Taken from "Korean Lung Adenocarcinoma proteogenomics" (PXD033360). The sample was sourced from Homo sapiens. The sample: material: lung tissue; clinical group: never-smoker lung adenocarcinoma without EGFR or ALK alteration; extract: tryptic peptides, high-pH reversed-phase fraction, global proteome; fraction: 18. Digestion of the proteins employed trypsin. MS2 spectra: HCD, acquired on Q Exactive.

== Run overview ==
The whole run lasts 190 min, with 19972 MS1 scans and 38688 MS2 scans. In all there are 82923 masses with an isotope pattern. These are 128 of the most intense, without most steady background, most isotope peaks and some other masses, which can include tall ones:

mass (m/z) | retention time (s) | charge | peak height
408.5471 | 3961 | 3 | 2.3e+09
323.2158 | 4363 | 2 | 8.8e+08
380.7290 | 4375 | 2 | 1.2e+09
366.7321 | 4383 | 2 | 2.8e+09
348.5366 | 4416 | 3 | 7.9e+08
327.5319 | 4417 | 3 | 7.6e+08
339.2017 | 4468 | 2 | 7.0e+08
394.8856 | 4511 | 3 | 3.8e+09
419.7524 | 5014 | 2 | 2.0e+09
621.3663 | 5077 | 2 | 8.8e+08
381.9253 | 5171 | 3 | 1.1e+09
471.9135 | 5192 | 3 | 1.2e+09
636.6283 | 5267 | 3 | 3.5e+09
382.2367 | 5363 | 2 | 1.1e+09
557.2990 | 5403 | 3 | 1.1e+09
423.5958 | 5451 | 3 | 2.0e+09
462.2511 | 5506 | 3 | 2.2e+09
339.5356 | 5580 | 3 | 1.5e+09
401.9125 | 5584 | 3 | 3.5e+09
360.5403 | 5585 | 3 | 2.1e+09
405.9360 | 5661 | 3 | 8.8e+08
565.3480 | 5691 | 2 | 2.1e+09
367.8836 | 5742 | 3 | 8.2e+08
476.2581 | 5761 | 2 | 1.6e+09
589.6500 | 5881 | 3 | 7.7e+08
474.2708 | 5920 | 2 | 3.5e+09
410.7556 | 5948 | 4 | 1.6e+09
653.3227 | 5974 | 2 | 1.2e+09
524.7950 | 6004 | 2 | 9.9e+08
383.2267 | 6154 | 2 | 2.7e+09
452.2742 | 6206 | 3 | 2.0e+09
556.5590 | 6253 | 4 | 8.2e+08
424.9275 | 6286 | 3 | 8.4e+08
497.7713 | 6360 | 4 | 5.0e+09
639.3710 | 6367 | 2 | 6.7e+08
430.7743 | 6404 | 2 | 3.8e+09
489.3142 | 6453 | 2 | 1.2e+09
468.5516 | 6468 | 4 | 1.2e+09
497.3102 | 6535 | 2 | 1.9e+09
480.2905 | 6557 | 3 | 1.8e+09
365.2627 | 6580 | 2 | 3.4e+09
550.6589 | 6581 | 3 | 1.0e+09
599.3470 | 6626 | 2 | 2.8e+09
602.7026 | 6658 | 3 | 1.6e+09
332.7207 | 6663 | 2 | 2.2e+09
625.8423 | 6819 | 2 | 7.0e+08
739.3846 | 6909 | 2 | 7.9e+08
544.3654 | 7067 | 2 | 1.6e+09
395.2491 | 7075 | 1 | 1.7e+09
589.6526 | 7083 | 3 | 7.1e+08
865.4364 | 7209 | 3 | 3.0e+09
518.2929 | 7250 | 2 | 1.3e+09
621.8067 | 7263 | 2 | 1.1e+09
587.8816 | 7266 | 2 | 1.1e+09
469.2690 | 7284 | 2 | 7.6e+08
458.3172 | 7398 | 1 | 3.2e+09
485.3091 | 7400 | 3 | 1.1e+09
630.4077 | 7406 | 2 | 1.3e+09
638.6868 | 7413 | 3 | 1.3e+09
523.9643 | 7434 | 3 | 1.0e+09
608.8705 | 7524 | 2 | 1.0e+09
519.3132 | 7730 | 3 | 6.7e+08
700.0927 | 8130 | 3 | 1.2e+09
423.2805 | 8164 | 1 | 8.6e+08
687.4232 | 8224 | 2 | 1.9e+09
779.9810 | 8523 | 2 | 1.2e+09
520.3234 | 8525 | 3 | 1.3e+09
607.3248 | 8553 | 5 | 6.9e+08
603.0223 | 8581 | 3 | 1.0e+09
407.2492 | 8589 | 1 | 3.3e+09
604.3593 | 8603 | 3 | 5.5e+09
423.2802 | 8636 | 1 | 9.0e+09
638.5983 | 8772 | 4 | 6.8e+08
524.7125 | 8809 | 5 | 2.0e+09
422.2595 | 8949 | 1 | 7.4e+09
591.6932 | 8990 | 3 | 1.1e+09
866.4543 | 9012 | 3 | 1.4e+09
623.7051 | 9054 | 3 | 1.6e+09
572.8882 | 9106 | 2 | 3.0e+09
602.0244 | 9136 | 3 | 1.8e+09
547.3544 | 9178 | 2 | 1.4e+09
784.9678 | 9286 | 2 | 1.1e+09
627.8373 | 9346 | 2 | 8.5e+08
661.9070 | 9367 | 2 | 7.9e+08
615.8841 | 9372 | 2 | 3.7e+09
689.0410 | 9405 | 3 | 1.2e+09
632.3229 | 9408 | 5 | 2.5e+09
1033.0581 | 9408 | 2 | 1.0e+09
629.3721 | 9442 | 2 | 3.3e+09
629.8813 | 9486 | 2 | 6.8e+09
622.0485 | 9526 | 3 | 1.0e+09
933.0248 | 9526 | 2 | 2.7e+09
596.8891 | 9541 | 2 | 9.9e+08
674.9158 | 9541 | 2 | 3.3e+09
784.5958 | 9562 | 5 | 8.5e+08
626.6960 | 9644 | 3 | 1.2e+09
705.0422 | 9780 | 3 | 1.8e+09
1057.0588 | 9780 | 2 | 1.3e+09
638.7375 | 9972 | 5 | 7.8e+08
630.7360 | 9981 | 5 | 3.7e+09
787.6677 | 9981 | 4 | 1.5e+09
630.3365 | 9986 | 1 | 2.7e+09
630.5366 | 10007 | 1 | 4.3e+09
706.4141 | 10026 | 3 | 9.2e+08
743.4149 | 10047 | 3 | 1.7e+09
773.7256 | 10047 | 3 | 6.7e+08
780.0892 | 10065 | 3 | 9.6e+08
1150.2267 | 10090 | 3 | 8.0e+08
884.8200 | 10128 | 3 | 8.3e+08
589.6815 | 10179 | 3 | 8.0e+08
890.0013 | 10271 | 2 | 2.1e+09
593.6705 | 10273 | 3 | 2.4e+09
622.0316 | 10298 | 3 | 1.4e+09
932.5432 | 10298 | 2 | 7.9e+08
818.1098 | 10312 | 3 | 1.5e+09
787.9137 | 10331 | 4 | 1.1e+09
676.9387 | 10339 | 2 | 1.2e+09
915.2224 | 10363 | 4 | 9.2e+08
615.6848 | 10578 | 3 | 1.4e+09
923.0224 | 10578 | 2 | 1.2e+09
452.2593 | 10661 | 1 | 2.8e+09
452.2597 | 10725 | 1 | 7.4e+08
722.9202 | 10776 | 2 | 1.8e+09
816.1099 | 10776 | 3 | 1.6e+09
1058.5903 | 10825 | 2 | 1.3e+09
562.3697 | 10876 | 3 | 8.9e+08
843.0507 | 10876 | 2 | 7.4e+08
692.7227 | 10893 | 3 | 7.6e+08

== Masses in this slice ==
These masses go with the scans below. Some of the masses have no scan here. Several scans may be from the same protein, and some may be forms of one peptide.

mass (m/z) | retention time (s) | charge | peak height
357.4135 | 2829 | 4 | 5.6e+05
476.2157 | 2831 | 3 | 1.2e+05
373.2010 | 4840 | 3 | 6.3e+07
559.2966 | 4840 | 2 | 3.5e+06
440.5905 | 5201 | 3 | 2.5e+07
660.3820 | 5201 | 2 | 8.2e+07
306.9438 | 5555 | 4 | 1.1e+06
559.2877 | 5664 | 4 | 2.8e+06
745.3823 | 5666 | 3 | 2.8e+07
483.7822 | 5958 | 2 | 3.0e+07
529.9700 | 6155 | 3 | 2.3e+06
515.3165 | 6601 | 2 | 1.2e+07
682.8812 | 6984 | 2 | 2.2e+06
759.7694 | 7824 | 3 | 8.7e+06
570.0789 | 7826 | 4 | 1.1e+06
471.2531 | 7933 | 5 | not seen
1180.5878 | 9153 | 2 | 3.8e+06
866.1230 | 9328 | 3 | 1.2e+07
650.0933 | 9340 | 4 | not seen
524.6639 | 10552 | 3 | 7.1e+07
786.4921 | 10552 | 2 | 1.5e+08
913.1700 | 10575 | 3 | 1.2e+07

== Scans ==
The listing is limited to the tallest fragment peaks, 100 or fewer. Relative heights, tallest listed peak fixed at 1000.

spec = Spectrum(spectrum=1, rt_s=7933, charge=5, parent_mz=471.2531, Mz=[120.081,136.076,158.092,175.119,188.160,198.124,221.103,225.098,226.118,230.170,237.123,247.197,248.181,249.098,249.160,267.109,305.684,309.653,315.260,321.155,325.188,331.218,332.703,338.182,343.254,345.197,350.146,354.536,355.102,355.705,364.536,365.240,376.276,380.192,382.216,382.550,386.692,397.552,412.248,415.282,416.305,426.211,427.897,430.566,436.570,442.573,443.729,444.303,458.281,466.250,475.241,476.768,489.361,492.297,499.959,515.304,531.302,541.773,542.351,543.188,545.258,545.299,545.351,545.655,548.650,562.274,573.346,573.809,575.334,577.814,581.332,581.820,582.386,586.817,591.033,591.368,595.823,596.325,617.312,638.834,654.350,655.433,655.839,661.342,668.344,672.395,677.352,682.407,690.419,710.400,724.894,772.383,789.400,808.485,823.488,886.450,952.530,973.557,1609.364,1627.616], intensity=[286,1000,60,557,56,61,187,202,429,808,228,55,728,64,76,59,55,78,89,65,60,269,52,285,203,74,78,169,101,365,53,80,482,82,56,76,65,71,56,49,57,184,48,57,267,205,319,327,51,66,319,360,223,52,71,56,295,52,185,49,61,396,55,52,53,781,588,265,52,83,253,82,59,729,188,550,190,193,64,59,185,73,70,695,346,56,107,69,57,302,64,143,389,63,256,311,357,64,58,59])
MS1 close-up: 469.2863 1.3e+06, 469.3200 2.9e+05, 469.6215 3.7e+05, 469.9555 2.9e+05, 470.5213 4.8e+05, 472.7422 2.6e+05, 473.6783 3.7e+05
Candidates, best first:
1) (tmt)-TLEHLEHTYLPQVSHYR (99%)
Protein: Exocyst complex component 6B (EXOC6B, Q9Y2D4)
Interpreted peaks: 136.076 is Imm-Y; 230.170 is cleaved tag; 562.274 is y4+; 586.817 is b8-H2O++; 661.342 is y5+; 573.346 is b3+; 175.119 is y1+; 226.118 is int PQ; 545.299 is b7++; 789.400 is y6+; 355.705 is b4++; 476.768 is b6++; 952.530 is b6+; 668.344 is b9-H2O++; 444.303 is b2+; 475.241 is y3+; 443.729 is y7++; 886.450 is y7+; 710.400 is b4+; 338.182 is y2+; 331.218 is b1+; 823.488 is b5+; 225.098 is int SH; 596.325 is b8++ isotope; 595.823 is b8++; 677.352 is b9++; 380.192 is int LEH; 397.552 is b8+++; 682.407 is a4+; 321.155 is y2-NH3+; 386.692 is y6-NH3++; 249.098 is int EH-H2O; 724.894 is b10-H2O++; 198.124 is int PQ-CO; 325.188 is int PQV; 158.092 is y1-NH3+; 267.109 is int EH; 416.305 is a2+; 412.248 is b5++; 545.351 is a3+

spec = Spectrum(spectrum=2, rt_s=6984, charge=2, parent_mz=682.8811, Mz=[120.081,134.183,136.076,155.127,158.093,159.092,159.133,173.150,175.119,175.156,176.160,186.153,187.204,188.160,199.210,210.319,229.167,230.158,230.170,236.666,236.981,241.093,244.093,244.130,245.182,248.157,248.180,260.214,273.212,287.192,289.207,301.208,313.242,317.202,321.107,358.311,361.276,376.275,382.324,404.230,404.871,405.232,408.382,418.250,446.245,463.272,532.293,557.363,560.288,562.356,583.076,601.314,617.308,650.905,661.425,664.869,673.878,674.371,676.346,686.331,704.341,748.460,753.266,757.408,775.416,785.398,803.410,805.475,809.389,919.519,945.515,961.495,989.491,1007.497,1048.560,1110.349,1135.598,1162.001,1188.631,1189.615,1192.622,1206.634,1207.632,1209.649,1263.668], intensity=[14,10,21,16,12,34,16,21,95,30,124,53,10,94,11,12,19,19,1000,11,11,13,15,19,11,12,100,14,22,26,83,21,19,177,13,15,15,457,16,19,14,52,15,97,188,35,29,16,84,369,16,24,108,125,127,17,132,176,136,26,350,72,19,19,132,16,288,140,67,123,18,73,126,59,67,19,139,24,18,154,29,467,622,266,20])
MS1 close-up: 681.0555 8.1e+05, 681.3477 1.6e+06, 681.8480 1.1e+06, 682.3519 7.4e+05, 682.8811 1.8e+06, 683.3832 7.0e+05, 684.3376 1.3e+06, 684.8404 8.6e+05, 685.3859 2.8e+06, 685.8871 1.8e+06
Candidates, best first:
1) (tmt)-SENGSVWK(tmt) (99%)
Protein: Ankyrin-1 (ANK1, P16157)
Interpreted peaks: 230.170 is cleaved tag; 376.275 is y1+; 562.356 is y2+; 704.341 is b5+; 803.410 is b6+; 446.245 is b2+; 317.202 is b1+; 674.371 is p-NH3++; 805.475 is y5+; 676.346 is a5+; 775.416 is a6+; 673.878 is p-H2O++; 661.425 is y3+; 989.491 is b7+; 919.519 is y6+; 617.308 is b4+; 418.250 is a2+; 560.288 is b3+; 289.207 is a1+; 961.495 is a7+; 748.460 is y4+; 1048.560 is y7+; 159.092 is Imm-W; 532.293 is a3+; 686.331 is b5-H2O+; 244.130 is int GSV; 785.398 is b6-H2O+; 244.093 is int EN

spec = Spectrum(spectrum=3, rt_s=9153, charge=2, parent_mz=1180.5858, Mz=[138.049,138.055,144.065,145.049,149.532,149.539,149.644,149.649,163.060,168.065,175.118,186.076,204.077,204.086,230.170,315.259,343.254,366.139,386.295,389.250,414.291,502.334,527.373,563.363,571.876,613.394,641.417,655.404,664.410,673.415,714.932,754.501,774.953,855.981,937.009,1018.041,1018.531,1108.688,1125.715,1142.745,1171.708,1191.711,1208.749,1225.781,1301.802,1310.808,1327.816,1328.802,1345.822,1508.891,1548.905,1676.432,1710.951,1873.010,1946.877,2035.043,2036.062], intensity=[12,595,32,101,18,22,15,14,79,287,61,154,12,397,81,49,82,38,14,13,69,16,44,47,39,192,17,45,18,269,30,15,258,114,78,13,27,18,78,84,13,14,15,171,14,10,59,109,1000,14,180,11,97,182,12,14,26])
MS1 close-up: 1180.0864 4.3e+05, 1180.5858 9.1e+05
Candidates, best first:
1) (tmt)-LALN(HexNAc2Hex5)LTLR via the M+1 peak (90%)
Protein: Laminin subunit beta-2 (LAMB2, P55268)
Interpreted peaks: 1345.822 is Y1+; 138.055 is HexNAc fragment oxonium; 204.086 is HexNAc oxonium; 168.065 is HexNAc-2H2O oxonium; 673.415 is Y1++; 774.953 is Y2++; 1873.010 is Y4+; 1548.905 is Y2+; 186.076 is HexNAc-H2O oxonium; 855.981 is Y3++; 1710.951 is Y3+; 1142.745 is Y0+; 343.254 is b1+; 230.170 is cleaved tag; 937.009 is Y4++; 414.291 is b2+; 175.118 is y1+; 315.259 is a1+; 527.373 is b3+; 571.876 is Y0++; 366.139 is HexHexNAc oxonium; 144.065 is HexNAc fragment oxonium; 2036.062 is Y5+ isotope; 641.417 is b4+; 502.334 is y4+; 754.501 is b5+; 386.295 is a2+; 2035.043 is Y5+; 389.250 is y3+; 1018.041 is Y5++

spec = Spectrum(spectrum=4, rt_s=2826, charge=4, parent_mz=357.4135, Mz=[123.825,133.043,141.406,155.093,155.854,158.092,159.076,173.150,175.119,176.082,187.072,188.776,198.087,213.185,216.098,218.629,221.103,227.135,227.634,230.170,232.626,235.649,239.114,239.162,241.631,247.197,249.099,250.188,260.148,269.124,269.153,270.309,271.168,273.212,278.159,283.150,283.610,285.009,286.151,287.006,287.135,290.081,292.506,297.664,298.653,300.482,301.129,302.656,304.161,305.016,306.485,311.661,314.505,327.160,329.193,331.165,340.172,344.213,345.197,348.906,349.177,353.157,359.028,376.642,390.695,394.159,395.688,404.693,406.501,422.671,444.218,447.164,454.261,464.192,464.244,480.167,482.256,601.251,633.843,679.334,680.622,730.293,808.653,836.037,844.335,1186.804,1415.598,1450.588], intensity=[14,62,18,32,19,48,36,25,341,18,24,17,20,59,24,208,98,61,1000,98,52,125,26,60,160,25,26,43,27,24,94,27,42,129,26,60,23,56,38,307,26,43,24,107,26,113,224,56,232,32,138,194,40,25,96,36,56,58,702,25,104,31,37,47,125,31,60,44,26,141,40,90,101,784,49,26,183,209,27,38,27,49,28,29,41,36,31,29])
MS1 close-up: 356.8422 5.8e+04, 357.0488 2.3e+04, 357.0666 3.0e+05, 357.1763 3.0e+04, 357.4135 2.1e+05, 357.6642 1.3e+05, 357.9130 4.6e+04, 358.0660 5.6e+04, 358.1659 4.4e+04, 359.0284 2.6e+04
Candidates, best first:
1) (tmt)-DHTGGEHC(cam)ER (99%)
Protein: Laminin subunit beta-2 (LAMB2, P55268)
Interpreted peaks: 464.192 is y3+; 345.197 is b1+; 175.119 is y1+; 304.161 is y2+; 301.129 is y4++; 601.251 is y4+; 311.661 is b4-H2O++; 482.256 is b2+; 241.631 is b2++; 422.671 is y7++; 349.177 is b5++; 454.261 is a2+; 221.103 is int HT-H2O; 230.170 is cleaved tag; 447.164 is y3-NH3+; 133.043 is Imm-C(cam); 283.150 is b3-H2O++; 340.172 is b5-H2O++; 232.626 is b2-H2O++; 730.293 is y5+; 464.244 is b2-H2O+; 158.092 is y1-NH3+; 404.693 is b6-H2O++; 290.081 is int C(cam)E; 844.335 is y7+; 286.151 is y2-H2O+; 679.334 is b5-H2O+; 159.076 is int TG; 394.159 is y6++; 353.157 is p-NH3++++; 287.135 is y2-NH3+; 239.114 is int HT; 187.072 is int GE; 216.098 is int TGG; 198.087 is int TGG-H2O

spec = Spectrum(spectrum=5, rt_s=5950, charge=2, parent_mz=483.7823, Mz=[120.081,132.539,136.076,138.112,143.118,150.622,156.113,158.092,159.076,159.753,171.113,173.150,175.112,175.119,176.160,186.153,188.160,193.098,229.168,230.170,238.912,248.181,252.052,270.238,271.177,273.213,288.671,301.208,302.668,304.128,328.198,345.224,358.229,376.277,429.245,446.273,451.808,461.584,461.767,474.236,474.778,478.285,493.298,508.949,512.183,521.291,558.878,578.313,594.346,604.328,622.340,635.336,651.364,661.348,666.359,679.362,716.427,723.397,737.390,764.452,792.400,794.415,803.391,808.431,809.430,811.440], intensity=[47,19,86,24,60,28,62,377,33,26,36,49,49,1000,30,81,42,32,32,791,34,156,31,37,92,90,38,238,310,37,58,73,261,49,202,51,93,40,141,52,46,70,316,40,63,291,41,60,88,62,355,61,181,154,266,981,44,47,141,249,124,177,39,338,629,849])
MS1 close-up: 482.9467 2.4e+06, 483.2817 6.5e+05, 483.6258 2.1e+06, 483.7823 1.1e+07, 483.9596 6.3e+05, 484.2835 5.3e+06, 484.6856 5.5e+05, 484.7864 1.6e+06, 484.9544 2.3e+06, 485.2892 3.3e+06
Candidates, best first:
1) (tmt)-AGYTGLR (99%)
Protein: Laminin subunit beta-2 (LAMB2, P55268)
Interpreted peaks: 175.119 is y1+; 679.362 is b5+; 230.170 is cleaved tag; 158.092 is y1-NH3+; 622.340 is b4+; 493.298 is a3+; 521.291 is b3+; 666.359 is y6+; 358.229 is b2+; 301.208 is b1+; 429.245 is y4-NH3+; 651.364 is a5+; 661.348 is b5-H2O+; 271.177 is y2-NH3+; 273.213 is a1+; 594.346 is a4+; 136.076 is Imm-Y; 345.224 is y3+; 604.328 is b4-H2O+; 143.118 is int GL-CO; 328.198 is y3-NH3+; 446.273 is y4+; 474.778 is p-H2O++; 171.113 is int GL; 159.076 is int TG

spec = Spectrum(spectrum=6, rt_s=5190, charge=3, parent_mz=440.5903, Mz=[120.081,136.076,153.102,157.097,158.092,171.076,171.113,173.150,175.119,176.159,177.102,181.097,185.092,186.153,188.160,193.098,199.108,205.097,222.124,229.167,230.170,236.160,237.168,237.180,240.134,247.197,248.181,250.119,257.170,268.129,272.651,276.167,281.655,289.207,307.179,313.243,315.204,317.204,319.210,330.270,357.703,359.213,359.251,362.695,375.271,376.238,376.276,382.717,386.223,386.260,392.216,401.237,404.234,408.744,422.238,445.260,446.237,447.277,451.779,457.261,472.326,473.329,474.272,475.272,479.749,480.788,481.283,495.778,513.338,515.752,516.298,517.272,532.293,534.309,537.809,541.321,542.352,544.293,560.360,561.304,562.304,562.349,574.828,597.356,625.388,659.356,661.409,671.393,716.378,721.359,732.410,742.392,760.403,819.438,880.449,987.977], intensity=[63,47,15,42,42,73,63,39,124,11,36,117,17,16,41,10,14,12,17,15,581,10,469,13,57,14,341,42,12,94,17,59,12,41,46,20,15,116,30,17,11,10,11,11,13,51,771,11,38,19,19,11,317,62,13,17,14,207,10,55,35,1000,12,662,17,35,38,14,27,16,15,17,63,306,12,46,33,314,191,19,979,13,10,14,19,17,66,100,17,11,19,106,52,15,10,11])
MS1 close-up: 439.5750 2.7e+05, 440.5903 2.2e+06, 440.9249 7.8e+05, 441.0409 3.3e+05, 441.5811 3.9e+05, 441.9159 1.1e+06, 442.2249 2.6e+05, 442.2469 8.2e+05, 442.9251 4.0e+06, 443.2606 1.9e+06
Candidates, best first:
1) (tmt)-SSASPTSPK(tmt) (99%)
Protein: Immunoglobulin alpha-2 heavy chain (P0DOX2)
Interpreted peaks: 473.329 is y2+; 562.304 is b4+; 376.276 is y1+; 475.272 is b3+; 230.170 is cleaved tag; 237.168 is y2++; 404.234 is b2+; 544.293 is b4-H2O+; 534.309 is a4+; 447.277 is a3+; 560.360 is y3+; 181.097 is int PT-H2O; 317.204 is b1+; 742.392 is b6-H2O+; 661.409 is y4+; 171.113 is int PT-CO; 457.261 is b3-H2O+; 760.403 is b6+; 376.238 is a2+; 157.097 is int SP-CO; 289.207 is a1+; 386.223 is b2-H2O+; 542.352 is y3-H2O+; 732.410 is a6+; 659.356 is b5+; 185.092 is int SP; 199.108 is int PT; 359.251 is y1-NH3+

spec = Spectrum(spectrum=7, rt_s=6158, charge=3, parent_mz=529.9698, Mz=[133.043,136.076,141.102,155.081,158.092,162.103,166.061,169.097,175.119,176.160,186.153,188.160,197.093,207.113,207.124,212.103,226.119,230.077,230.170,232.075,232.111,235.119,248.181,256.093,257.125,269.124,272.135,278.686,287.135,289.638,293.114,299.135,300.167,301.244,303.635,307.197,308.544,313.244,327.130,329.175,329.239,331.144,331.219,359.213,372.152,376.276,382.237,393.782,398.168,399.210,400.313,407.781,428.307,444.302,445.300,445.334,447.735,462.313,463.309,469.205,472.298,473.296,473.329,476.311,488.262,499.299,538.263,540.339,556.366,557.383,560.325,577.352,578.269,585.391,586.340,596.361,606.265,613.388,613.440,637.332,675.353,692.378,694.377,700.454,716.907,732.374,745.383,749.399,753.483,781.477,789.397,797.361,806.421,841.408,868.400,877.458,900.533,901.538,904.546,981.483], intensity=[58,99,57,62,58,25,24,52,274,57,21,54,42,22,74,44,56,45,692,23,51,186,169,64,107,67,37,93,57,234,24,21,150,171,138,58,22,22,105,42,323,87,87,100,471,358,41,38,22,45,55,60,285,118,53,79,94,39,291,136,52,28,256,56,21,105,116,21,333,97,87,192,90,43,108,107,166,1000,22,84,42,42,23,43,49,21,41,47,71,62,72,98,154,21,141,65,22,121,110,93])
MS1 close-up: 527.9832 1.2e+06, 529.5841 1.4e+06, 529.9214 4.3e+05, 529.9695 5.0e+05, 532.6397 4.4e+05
Candidates, best first:
1) (tmt)-VVQGPAGGDNSK(tmt) via the M+1 peak (99%)
Protein: Unconventional myosin-Ia (MYO1A, Q9UBC5)
Interpreted peaks: 613.388 is b4+; 230.170 is cleaved tag; 376.276 is y1+; 556.366 is b3+; 329.239 is b1+; 463.309 is y2+; 428.307 is b2+; 577.352 is y3+; 301.244 is a1+; 806.421 is y6+; 596.361 is b4-NH3+; 560.325 is y3-NH3+; 789.397 is y6-NH3+; 753.483 is a6+; 877.458 is y7+; 781.477 is b6+; 226.119 is int GPA; 400.313 is a2+; 445.300 is y2-H2O+; 749.399 is y5+; 230.077 is int GGD; 585.391 is a4+; 675.353 is y4-NH3+; 692.378 is y4+; 398.168 is int PAGGD; 732.374 is y5-NH3+

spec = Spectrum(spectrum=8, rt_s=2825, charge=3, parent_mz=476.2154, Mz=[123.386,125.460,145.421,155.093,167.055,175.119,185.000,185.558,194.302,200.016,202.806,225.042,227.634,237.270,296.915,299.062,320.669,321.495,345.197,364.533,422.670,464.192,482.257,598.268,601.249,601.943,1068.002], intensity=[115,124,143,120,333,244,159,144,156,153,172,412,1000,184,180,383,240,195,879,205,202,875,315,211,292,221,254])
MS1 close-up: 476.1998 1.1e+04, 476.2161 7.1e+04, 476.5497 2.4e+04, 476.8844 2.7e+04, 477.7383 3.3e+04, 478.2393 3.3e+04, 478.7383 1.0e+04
Same neutral mass as scan 4, in a different charge state and at about the same time. The peaks in common include that scan's b1+, b2+, y1+, y3+, y4+ and y7++.
Candidates, best first:
1) (tmt)-DHTGGEHC(cam)ER (99%)
Protein: Laminin subunit beta-2 (LAMB2, P55268)
Interpreted peaks: 345.197 is b1+; 464.192 is y3+; 482.257 is b2+; 601.249 is y4+; 175.119 is y1+; 320.669 is b4++; 422.670 is y7++

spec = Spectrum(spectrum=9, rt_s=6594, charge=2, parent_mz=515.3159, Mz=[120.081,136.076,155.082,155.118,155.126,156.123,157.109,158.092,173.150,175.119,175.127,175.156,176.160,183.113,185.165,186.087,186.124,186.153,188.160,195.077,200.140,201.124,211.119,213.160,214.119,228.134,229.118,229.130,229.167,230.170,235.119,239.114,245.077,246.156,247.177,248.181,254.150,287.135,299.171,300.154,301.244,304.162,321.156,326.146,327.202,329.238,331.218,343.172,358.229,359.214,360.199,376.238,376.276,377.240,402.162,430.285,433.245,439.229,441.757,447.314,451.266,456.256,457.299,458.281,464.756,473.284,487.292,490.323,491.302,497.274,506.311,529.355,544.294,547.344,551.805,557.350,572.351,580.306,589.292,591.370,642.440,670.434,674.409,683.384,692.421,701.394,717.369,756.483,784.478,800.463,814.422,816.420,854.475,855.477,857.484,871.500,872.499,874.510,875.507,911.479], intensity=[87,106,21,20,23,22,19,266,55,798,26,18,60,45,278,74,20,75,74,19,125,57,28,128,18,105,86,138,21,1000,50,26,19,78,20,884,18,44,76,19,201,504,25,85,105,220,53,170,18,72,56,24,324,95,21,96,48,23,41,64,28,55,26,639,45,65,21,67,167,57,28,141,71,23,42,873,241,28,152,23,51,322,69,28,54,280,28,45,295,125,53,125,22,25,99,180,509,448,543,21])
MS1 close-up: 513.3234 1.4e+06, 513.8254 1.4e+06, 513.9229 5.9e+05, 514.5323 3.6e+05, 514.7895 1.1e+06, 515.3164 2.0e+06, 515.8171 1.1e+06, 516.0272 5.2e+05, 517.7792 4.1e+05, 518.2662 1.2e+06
Candidates, best first:
1) (tmt)-VEVINAR (99%)
Protein: Glutathione hydrolase 5 proenzyme (GGT5, P36269)
Interpreted peaks: 230.170 is cleaved tag; 557.350 is b3+; 175.119 is y1+; 458.281 is b2+; 670.434 is b4+; 784.478 is b5+; 701.394 is y6+; 158.092 is y1-NH3+; 572.351 is y5+; 329.238 is b1+; 301.244 is a1+; 343.172 is y3-NH3+; 529.355 is a3+; 229.130 is y2-NH3+; 327.202 is int VIN; 430.285 is a2+; 246.156 is y2+; 299.171 is int INA; 473.284 is y4+; 360.199 is y3+; 456.256 is y4-NH3+; 642.440 is a4+; 756.483 is a5+; 506.311 is p-H2O++; 683.384 is y6-H2O+; 157.109 is y1-H2O+

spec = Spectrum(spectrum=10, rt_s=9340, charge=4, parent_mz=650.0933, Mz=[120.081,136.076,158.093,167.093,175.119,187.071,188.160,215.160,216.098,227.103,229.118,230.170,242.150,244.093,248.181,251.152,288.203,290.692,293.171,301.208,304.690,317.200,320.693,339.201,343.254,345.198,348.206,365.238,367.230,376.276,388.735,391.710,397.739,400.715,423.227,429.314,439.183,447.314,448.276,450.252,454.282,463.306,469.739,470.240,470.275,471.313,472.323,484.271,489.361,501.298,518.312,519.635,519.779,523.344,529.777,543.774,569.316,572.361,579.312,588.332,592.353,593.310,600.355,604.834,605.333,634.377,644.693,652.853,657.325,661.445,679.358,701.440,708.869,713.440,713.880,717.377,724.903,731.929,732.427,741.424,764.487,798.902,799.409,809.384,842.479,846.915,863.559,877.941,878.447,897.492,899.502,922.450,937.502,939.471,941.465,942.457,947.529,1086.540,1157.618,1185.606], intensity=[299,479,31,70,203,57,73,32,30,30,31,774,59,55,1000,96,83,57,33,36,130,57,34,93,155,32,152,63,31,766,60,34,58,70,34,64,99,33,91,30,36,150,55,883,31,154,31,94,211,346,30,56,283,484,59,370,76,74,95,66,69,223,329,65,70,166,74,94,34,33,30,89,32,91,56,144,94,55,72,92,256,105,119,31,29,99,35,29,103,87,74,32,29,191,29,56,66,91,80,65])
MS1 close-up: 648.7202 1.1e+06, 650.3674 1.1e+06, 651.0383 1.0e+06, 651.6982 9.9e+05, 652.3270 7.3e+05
Candidates, best first:
1) (tmt)-LQELEGTYEENERALESK(tmt) via the M+1 peak (99%)
Protein: Laminin subunit beta-2 (LAMB2, P55268)
Interpreted peaks: 230.170 is cleaved tag; 376.276 is y1+; 136.076 is Imm-Y; 600.355 is b3+; 343.254 is b1+; 471.313 is b2+; 463.306 is y2+; 717.377 is y10++; 799.409 is y11++ isotope; 798.902 is y11++; 878.447 is y13++ isotope; 652.853 is y9++; 713.440 is b4+; 572.361 is a3+; 899.502 is b6+; 592.353 is y3+; 588.332 is y8++; 388.735 is y5++; 942.457 is y14++; 454.282 is b2-NH3+; 708.869 is y10-NH3++; 470.275 is int ERAL; 877.941 is y13++; 842.479 is b5+

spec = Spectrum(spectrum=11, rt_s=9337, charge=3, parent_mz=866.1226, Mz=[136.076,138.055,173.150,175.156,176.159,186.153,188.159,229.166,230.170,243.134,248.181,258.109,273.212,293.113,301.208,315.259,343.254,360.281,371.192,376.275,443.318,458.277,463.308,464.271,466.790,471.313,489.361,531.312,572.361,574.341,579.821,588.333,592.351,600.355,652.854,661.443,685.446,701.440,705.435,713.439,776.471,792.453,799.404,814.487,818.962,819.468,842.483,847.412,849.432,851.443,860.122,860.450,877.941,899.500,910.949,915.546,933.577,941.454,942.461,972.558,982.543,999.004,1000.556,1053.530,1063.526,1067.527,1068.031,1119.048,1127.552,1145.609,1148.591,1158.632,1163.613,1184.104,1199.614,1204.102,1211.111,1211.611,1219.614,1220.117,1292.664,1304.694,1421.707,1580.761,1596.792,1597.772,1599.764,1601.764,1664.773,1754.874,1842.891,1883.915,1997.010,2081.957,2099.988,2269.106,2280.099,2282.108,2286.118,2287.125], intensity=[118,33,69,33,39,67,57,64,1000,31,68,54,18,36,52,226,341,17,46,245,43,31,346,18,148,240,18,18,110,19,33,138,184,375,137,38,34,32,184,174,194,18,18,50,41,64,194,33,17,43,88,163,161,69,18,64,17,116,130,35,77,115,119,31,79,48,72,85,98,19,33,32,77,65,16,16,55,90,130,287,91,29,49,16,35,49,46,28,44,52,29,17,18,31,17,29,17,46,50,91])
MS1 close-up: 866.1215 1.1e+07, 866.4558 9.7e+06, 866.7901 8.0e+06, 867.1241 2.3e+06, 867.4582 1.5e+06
Candidates, best first:
1) (tmt)-LQELEGTYEENERALESK(tmt) (99%)
Protein: Laminin subunit beta-2 (LAMB2, P55268)
Interpreted peaks: 230.170 is cleaved tag; 600.355 is b3+; 463.308 is y2+; 343.254 is b1+; 376.275 is y1+; 471.313 is b2+; 315.259 is a1+; 842.483 is b5+; 776.471 is y5+; 592.351 is y3+; 705.435 is y4+; 713.439 is b4+; 860.450 is p-NH3+++; 877.941 is y13++; 466.790 is y6++; 588.333 is y8++; 652.854 is y9++; 942.461 is y14++; 1000.556 is b7+; 136.076 is Imm-Y; 999.004 is y15++; 572.361 is a3+; 1127.552 is y17++; 1292.664 is b9+; 860.122 is p-H2O+++; 1119.048 is y17-NH3++; 1063.526 is y16++; 982.543 is b7-H2O+; 1163.613 is b8+; 1068.031 is b16++ isotope; 899.500 is b6+; 915.546 is y6-NH3+; 258.109 is int QE; 1754.874 is y13+; 814.487 is a5+; 1421.707 is b10+; 1067.527 is b16++; 371.192 is int QEL; 1664.773 is b12+; 443.318 is a2+; 293.113 is int YE; 972.558 is a7+; 1596.792 is y11+; 685.446 is a4+; 579.821 is y8-NH3++; 1158.632 is y8-NH3+; 458.277 is y6-NH3++; 243.134 is int EL; 1304.694 is y9+; 574.341 is y3-H2O+; 1145.609 is b8-H2O+; 531.312 is y7++; 1997.010 is y15+; 910.949 is b13++; 849.432 is y12++; 1883.915 is y14+

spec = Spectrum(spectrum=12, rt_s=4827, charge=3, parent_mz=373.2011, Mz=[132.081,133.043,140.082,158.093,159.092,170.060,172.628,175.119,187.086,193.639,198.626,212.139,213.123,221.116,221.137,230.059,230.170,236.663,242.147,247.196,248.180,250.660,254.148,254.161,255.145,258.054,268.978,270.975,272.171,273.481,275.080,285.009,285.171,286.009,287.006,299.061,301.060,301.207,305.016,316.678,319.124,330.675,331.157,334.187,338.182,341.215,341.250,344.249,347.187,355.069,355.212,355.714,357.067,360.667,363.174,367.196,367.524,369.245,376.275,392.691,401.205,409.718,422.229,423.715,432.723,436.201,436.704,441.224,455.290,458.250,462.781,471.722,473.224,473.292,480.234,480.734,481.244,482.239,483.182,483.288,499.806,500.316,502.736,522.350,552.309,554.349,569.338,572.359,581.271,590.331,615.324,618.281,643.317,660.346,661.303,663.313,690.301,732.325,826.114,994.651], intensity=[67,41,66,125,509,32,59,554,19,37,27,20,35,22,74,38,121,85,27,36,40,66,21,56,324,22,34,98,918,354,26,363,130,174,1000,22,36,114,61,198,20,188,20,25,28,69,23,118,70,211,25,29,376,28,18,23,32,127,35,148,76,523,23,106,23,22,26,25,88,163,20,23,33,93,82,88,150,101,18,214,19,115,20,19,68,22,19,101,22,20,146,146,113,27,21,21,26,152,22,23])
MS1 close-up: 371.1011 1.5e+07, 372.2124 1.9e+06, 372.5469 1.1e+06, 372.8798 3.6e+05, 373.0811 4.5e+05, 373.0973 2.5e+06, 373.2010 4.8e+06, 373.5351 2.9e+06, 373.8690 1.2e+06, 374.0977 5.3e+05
Candidates, best first:
1) (tmt)-RGGC(cam)WPR (95%)
Protein: Mitochondrial inner membrane m-AAA protease component AFG3L2 (AFG3L2, Q9Y4W6)
Interpreted peaks: 272.171 is y2+; 175.119 is y1+; 159.092 is Imm-W; 255.145 is y2-NH3+; 483.288 is b3-NH3+; 330.675 is b4++; 458.250 is y3+; 732.325 is y6+; 618.281 is y4+; 158.093 is y1-NH3+; 230.170 is cleaved tag; 500.316 is b3+; 643.317 is b4-NH3+; 423.715 is b5++; 250.660 is b3++; 254.161 is y2-H2O+; 133.043 is Imm-C(cam); 193.639 is b1++; 367.524 is p-NH3+++; 242.147 is b3-NH3++; 660.346 is b4+; 275.080 is int GGC(cam); 441.224 is y3-NH3+; 367.196 is p-H2O+++; 221.116 is y3-NH3++

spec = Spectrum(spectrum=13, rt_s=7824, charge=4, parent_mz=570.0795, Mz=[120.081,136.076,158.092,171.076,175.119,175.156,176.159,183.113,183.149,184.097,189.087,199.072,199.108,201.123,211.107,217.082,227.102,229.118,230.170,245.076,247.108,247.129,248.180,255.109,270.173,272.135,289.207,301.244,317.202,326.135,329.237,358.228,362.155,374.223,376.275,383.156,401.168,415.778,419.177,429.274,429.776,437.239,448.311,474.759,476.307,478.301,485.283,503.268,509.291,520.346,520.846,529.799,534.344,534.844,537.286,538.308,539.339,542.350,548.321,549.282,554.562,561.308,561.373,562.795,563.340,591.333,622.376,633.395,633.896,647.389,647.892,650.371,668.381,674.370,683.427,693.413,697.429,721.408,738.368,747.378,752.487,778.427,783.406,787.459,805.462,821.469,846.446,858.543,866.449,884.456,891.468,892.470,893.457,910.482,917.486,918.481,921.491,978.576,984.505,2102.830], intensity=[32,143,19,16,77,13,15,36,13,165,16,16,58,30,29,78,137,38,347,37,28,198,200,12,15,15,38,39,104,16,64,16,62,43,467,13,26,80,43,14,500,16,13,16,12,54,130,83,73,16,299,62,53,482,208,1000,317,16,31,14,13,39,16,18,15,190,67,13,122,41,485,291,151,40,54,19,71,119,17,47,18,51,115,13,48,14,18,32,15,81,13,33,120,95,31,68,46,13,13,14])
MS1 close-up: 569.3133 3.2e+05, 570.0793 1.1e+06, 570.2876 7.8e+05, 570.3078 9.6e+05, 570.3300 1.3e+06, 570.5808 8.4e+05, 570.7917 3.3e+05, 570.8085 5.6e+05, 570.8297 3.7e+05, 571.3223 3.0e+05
Candidates, best first:
1) (tmt)-SPSK(tmt)PLPEVTDEYK(tmt) (99%)
Protein: Lupus La protein (SSB, P05455)
Interpreted peaks: 429.776 is b4++; 647.892 is b8++; 534.844 is b6++; 376.275 is y1+; 230.170 is cleaved tag; 539.339 is y2+; 650.371 is y3-H2O+; 668.381 is y3+; 136.076 is Imm-Y; 783.406 is y4+; 317.202 is b1+; 884.456 is y5+; 697.429 is b9++; 478.301 is b5++; 805.462 is b11++; 289.207 is a1+; 858.543 is b4+; 752.487 is int PSK(tmt)PL; 542.350 is int PSK(tmt); 437.239 is int PLPE; 866.449 is y5-H2O+; 270.173 is y2++

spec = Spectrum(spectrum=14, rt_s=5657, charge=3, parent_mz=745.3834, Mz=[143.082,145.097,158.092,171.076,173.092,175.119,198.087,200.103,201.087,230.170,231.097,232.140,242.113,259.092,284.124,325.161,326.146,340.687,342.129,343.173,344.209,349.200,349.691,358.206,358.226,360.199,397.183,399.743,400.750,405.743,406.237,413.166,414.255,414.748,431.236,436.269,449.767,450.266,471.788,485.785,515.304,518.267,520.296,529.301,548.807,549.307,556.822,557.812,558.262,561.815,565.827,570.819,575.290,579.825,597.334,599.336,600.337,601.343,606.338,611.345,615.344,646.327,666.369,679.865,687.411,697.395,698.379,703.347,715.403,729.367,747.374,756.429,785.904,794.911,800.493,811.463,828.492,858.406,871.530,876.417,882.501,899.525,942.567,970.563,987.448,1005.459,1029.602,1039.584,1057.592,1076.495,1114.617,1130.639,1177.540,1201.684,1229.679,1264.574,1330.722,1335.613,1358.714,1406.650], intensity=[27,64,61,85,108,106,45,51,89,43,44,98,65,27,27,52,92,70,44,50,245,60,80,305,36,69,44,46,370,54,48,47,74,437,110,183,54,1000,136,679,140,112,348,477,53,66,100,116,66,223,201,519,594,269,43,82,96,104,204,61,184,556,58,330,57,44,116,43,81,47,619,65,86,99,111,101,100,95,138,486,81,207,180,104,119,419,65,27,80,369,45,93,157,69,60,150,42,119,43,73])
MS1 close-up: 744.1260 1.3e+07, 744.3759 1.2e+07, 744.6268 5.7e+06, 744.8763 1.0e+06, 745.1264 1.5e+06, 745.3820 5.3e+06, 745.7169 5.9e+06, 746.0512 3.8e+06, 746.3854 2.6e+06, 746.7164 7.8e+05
Candidates, best first:
1) (tmt)-RAGNSLAASTAEETAGSAQGR (99%)
Protein: Laminin subunit beta-2 (LAMB2, P55268)
Interpreted peaks: 450.266 is b7++; 485.785 is b8++; 747.374 is y8+; 575.290 is y6+; 646.327 is y7+; 570.819 is b10-H2O++; 876.417 is y9+; 529.301 is b9++; 414.748 is b6++; 1005.459 is y10+; 1076.495 is y11+; 520.296 is b9-H2O++; 679.865 is b12++; 358.206 is b5++; 579.825 is b10++; 899.525 is b7+; 606.338 is b11-H2O++; 615.344 is b11++; 942.567 is a8+; 1177.540 is y12+; 1264.574 is y13+; 871.530 is a7+; 987.448 is y10-H2O+; 1335.613 is y14+; 698.379 is b5-NH3+; 518.267 is y5+; 800.493 is a6+; 431.236 is y4+; 173.092 is int TA; 175.119 is y1+; 970.563 is b8+; 811.463 is b6-NH3+; 828.492 is b6+; 794.911 is b14++; 232.140 is y2+; 858.406 is y9-H2O+; 201.087 is int AE; 785.904 is b14-H2O++; 715.403 is b5+; 882.501 is b7-NH3+; 1057.592 is b9+; 349.691 is b5-NH3++; 1406.650 is y15+; 1201.684 is a11+; 360.199 is y3+; 558.262 is y6-NH3+; 1029.602 is a9+; 145.097 is int TA-CO; 611.345 is b4-NH3+; 158.092 is y1-NH3+; 349.200 is b5-H2O++; 1229.679 is b11+; 687.411 is a5+; 405.743 is b6-H2O++; 200.103 is int AQ; 343.173 is y3-NH3+; 406.237 is b6-NH3++; 729.367 is y8-H2O+; 697.395 is b5-H2O+; 231.097 is int ET; 1358.714 is b12+; 230.170 is cleaved tag; 1330.722 is a12+; 259.092 is int EE; 1039.584 is b9-H2O+; 143.082 is int AA

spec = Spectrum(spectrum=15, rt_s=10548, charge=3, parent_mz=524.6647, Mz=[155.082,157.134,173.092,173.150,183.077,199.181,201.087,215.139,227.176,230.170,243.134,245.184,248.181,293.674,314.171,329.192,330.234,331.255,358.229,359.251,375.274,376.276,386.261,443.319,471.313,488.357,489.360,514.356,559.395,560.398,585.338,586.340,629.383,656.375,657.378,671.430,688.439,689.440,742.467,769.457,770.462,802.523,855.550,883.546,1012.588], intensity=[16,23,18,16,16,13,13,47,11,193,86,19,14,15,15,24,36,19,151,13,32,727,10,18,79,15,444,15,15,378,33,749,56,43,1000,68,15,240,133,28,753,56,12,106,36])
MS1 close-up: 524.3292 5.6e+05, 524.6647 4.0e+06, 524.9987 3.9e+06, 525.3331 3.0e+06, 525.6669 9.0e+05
Candidates, best first:
1) (tmt)-QLDALLEALK(tmt) (99%)
Protein: Laminin subunit beta-2 (LAMB2, P55268)
Interpreted peaks: 657.378 is b4+; 770.462 is b5+; 586.340 is b3+; 376.276 is y1+; 489.360 is y2+; 560.398 is y3+; 689.440 is y4+; 230.170 is cleaved tag; 358.229 is b1+; 742.467 is a5+; 883.546 is b6+; 243.134 is int LE; 471.313 is b2+; 671.430 is y4-H2O+; 802.523 is y5+; 629.383 is a4+; 215.139 is int LE-CO; 1012.588 is b7+; 330.234 is a1+; 245.184 is y2++; 173.092 is int EA-CO; 443.319 is a2+; 183.077 is int EA-H2O; 314.171 is int LEA; 199.181 is int LL-CO; 359.251 is y1-NH3+; 201.087 is int EA; 855.550 is a6+; 227.176 is int LL

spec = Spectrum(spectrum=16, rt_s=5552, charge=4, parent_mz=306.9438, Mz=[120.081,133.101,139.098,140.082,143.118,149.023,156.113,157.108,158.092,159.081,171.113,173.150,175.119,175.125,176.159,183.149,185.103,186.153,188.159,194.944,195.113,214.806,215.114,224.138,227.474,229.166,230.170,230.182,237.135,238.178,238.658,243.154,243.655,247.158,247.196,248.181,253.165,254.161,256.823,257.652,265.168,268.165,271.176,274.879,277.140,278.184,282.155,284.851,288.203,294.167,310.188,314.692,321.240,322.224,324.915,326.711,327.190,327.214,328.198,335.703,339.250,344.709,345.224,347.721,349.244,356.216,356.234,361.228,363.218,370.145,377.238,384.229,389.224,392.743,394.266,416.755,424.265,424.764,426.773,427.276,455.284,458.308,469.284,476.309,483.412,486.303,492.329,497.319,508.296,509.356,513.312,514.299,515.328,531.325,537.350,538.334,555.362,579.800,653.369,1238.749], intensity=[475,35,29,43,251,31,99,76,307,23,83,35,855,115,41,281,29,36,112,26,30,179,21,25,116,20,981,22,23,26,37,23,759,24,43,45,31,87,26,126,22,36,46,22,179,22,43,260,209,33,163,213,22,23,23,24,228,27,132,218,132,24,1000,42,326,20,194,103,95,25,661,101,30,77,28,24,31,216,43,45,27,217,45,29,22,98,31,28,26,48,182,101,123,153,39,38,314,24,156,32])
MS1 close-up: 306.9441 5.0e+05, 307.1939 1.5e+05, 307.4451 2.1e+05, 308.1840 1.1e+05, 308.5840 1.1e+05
Candidates, best first:
1) (tmt)-FHRPIGLR (99%)
Protein: Ankyrin-1 (ANK1, P16157)
Interpreted peaks: 345.224 is y3+; 230.170 is cleaved tag; 175.119 is y1+; 377.238 is b1+; 120.081 is Imm-F; 349.244 is a1+; 555.362 is y5+; 158.092 is y1-NH3+; 143.118 is int IG-CO; 327.190 is b3-NH3++; 335.703 is b3++; 458.308 is y4+; 424.764 is y7++; 288.203 is y2+; 356.234 is y6++; 653.369 is b3-NH3+; 328.198 is y3-NH3+; 257.652 is b2++; 514.299 is b2+; 384.229 is b4++; 486.303 is a2+; 254.161 is int RP; 171.113 is int IG; 157.108 is y1-H2O+; 271.176 is y2-NH3+; 469.284 is b6++; 347.721 is y6-NH3++; 538.334 is y5-NH3+; 268.165 is int PIG; 294.167 is int HR; 424.265 is int RPIG; 327.214 is y3-H2O+; 224.138 is b3+++; 278.184 is y5++

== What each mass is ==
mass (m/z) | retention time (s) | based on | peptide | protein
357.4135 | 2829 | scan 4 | (tmt)-DHTGGEHC(cam)ER | LAMB2
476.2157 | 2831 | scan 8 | (tmt)-DHTGGEHC(cam)ER | LAMB2
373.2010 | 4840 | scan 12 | (tmt)-RGGC(cam)WPR | AFG3L2
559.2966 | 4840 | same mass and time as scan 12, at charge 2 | (tmt)-RGGC(cam)WPR | AFG3L2
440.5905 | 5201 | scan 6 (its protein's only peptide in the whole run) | (tmt)-SSASPTSPK(tmt) | Immunoglobulin alpha-2 heavy chain (P0DOX2) (rests on one peptide)
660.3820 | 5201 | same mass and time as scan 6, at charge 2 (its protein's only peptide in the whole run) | (tmt)-SSASPTSPK(tmt) | Immunoglobulin alpha-2 heavy chain (P0DOX2) (rests on one peptide)
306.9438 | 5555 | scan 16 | (tmt)-FHRPIGLR | ANK1
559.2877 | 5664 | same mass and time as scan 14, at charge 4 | (tmt)-RAGNSLAASTAEETAGSAQGR | LAMB2
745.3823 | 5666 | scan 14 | (tmt)-RAGNSLAASTAEETAGSAQGR | LAMB2
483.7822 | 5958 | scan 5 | (tmt)-AGYTGLR | LAMB2
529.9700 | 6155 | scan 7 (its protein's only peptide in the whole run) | (tmt)-VVQGPAGGDNSK(tmt) via the M+1 peak | MYO1A (rests on one peptide)
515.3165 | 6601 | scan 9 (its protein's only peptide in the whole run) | (tmt)-VEVINAR | GGT5 (rests on one peptide)
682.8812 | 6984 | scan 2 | (tmt)-SENGSVWK(tmt) | ANK1
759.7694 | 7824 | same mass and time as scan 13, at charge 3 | (tmt)-SPSK(tmt)PLPEVTDEYK(tmt) | SSB
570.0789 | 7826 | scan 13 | (tmt)-SPSK(tmt)PLPEVTDEYK(tmt) | SSB
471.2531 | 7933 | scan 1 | (tmt)-TLEHLEHTYLPQVSHYR | EXOC6B
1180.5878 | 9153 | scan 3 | (tmt)-LALN(HexNAc2Hex5)LTLR via the M+1 peak | LAMB2
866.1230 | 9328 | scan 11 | (tmt)-LQELEGTYEENERALESK(tmt) | LAMB2
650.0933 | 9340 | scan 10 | (tmt)-LQELEGTYEENERALESK(tmt) via the M+1 peak | LAMB2
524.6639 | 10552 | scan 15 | (tmt)-QLDALLEALK(tmt) | LAMB2
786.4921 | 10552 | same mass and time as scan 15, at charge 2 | (tmt)-QLDALLEALK(tmt) | LAMB2
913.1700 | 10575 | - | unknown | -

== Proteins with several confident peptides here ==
- Scans 2 and 16: 2 peptides of Ankyrin-1 (ANK1, P16157). These scans cover residues 1011-1018 and 1141-1148 of its 1881 residues.
- Scans 3, 4, 5, 8, 10, 11, 14 and 15: 6 peptides of Laminin subunit beta-2 (LAMB2, P55268). These scans cover residues 898-907, 958-964, 1305-1312, 1662-1671, 1674-1694 and 1752-1769 of its 1798 residues.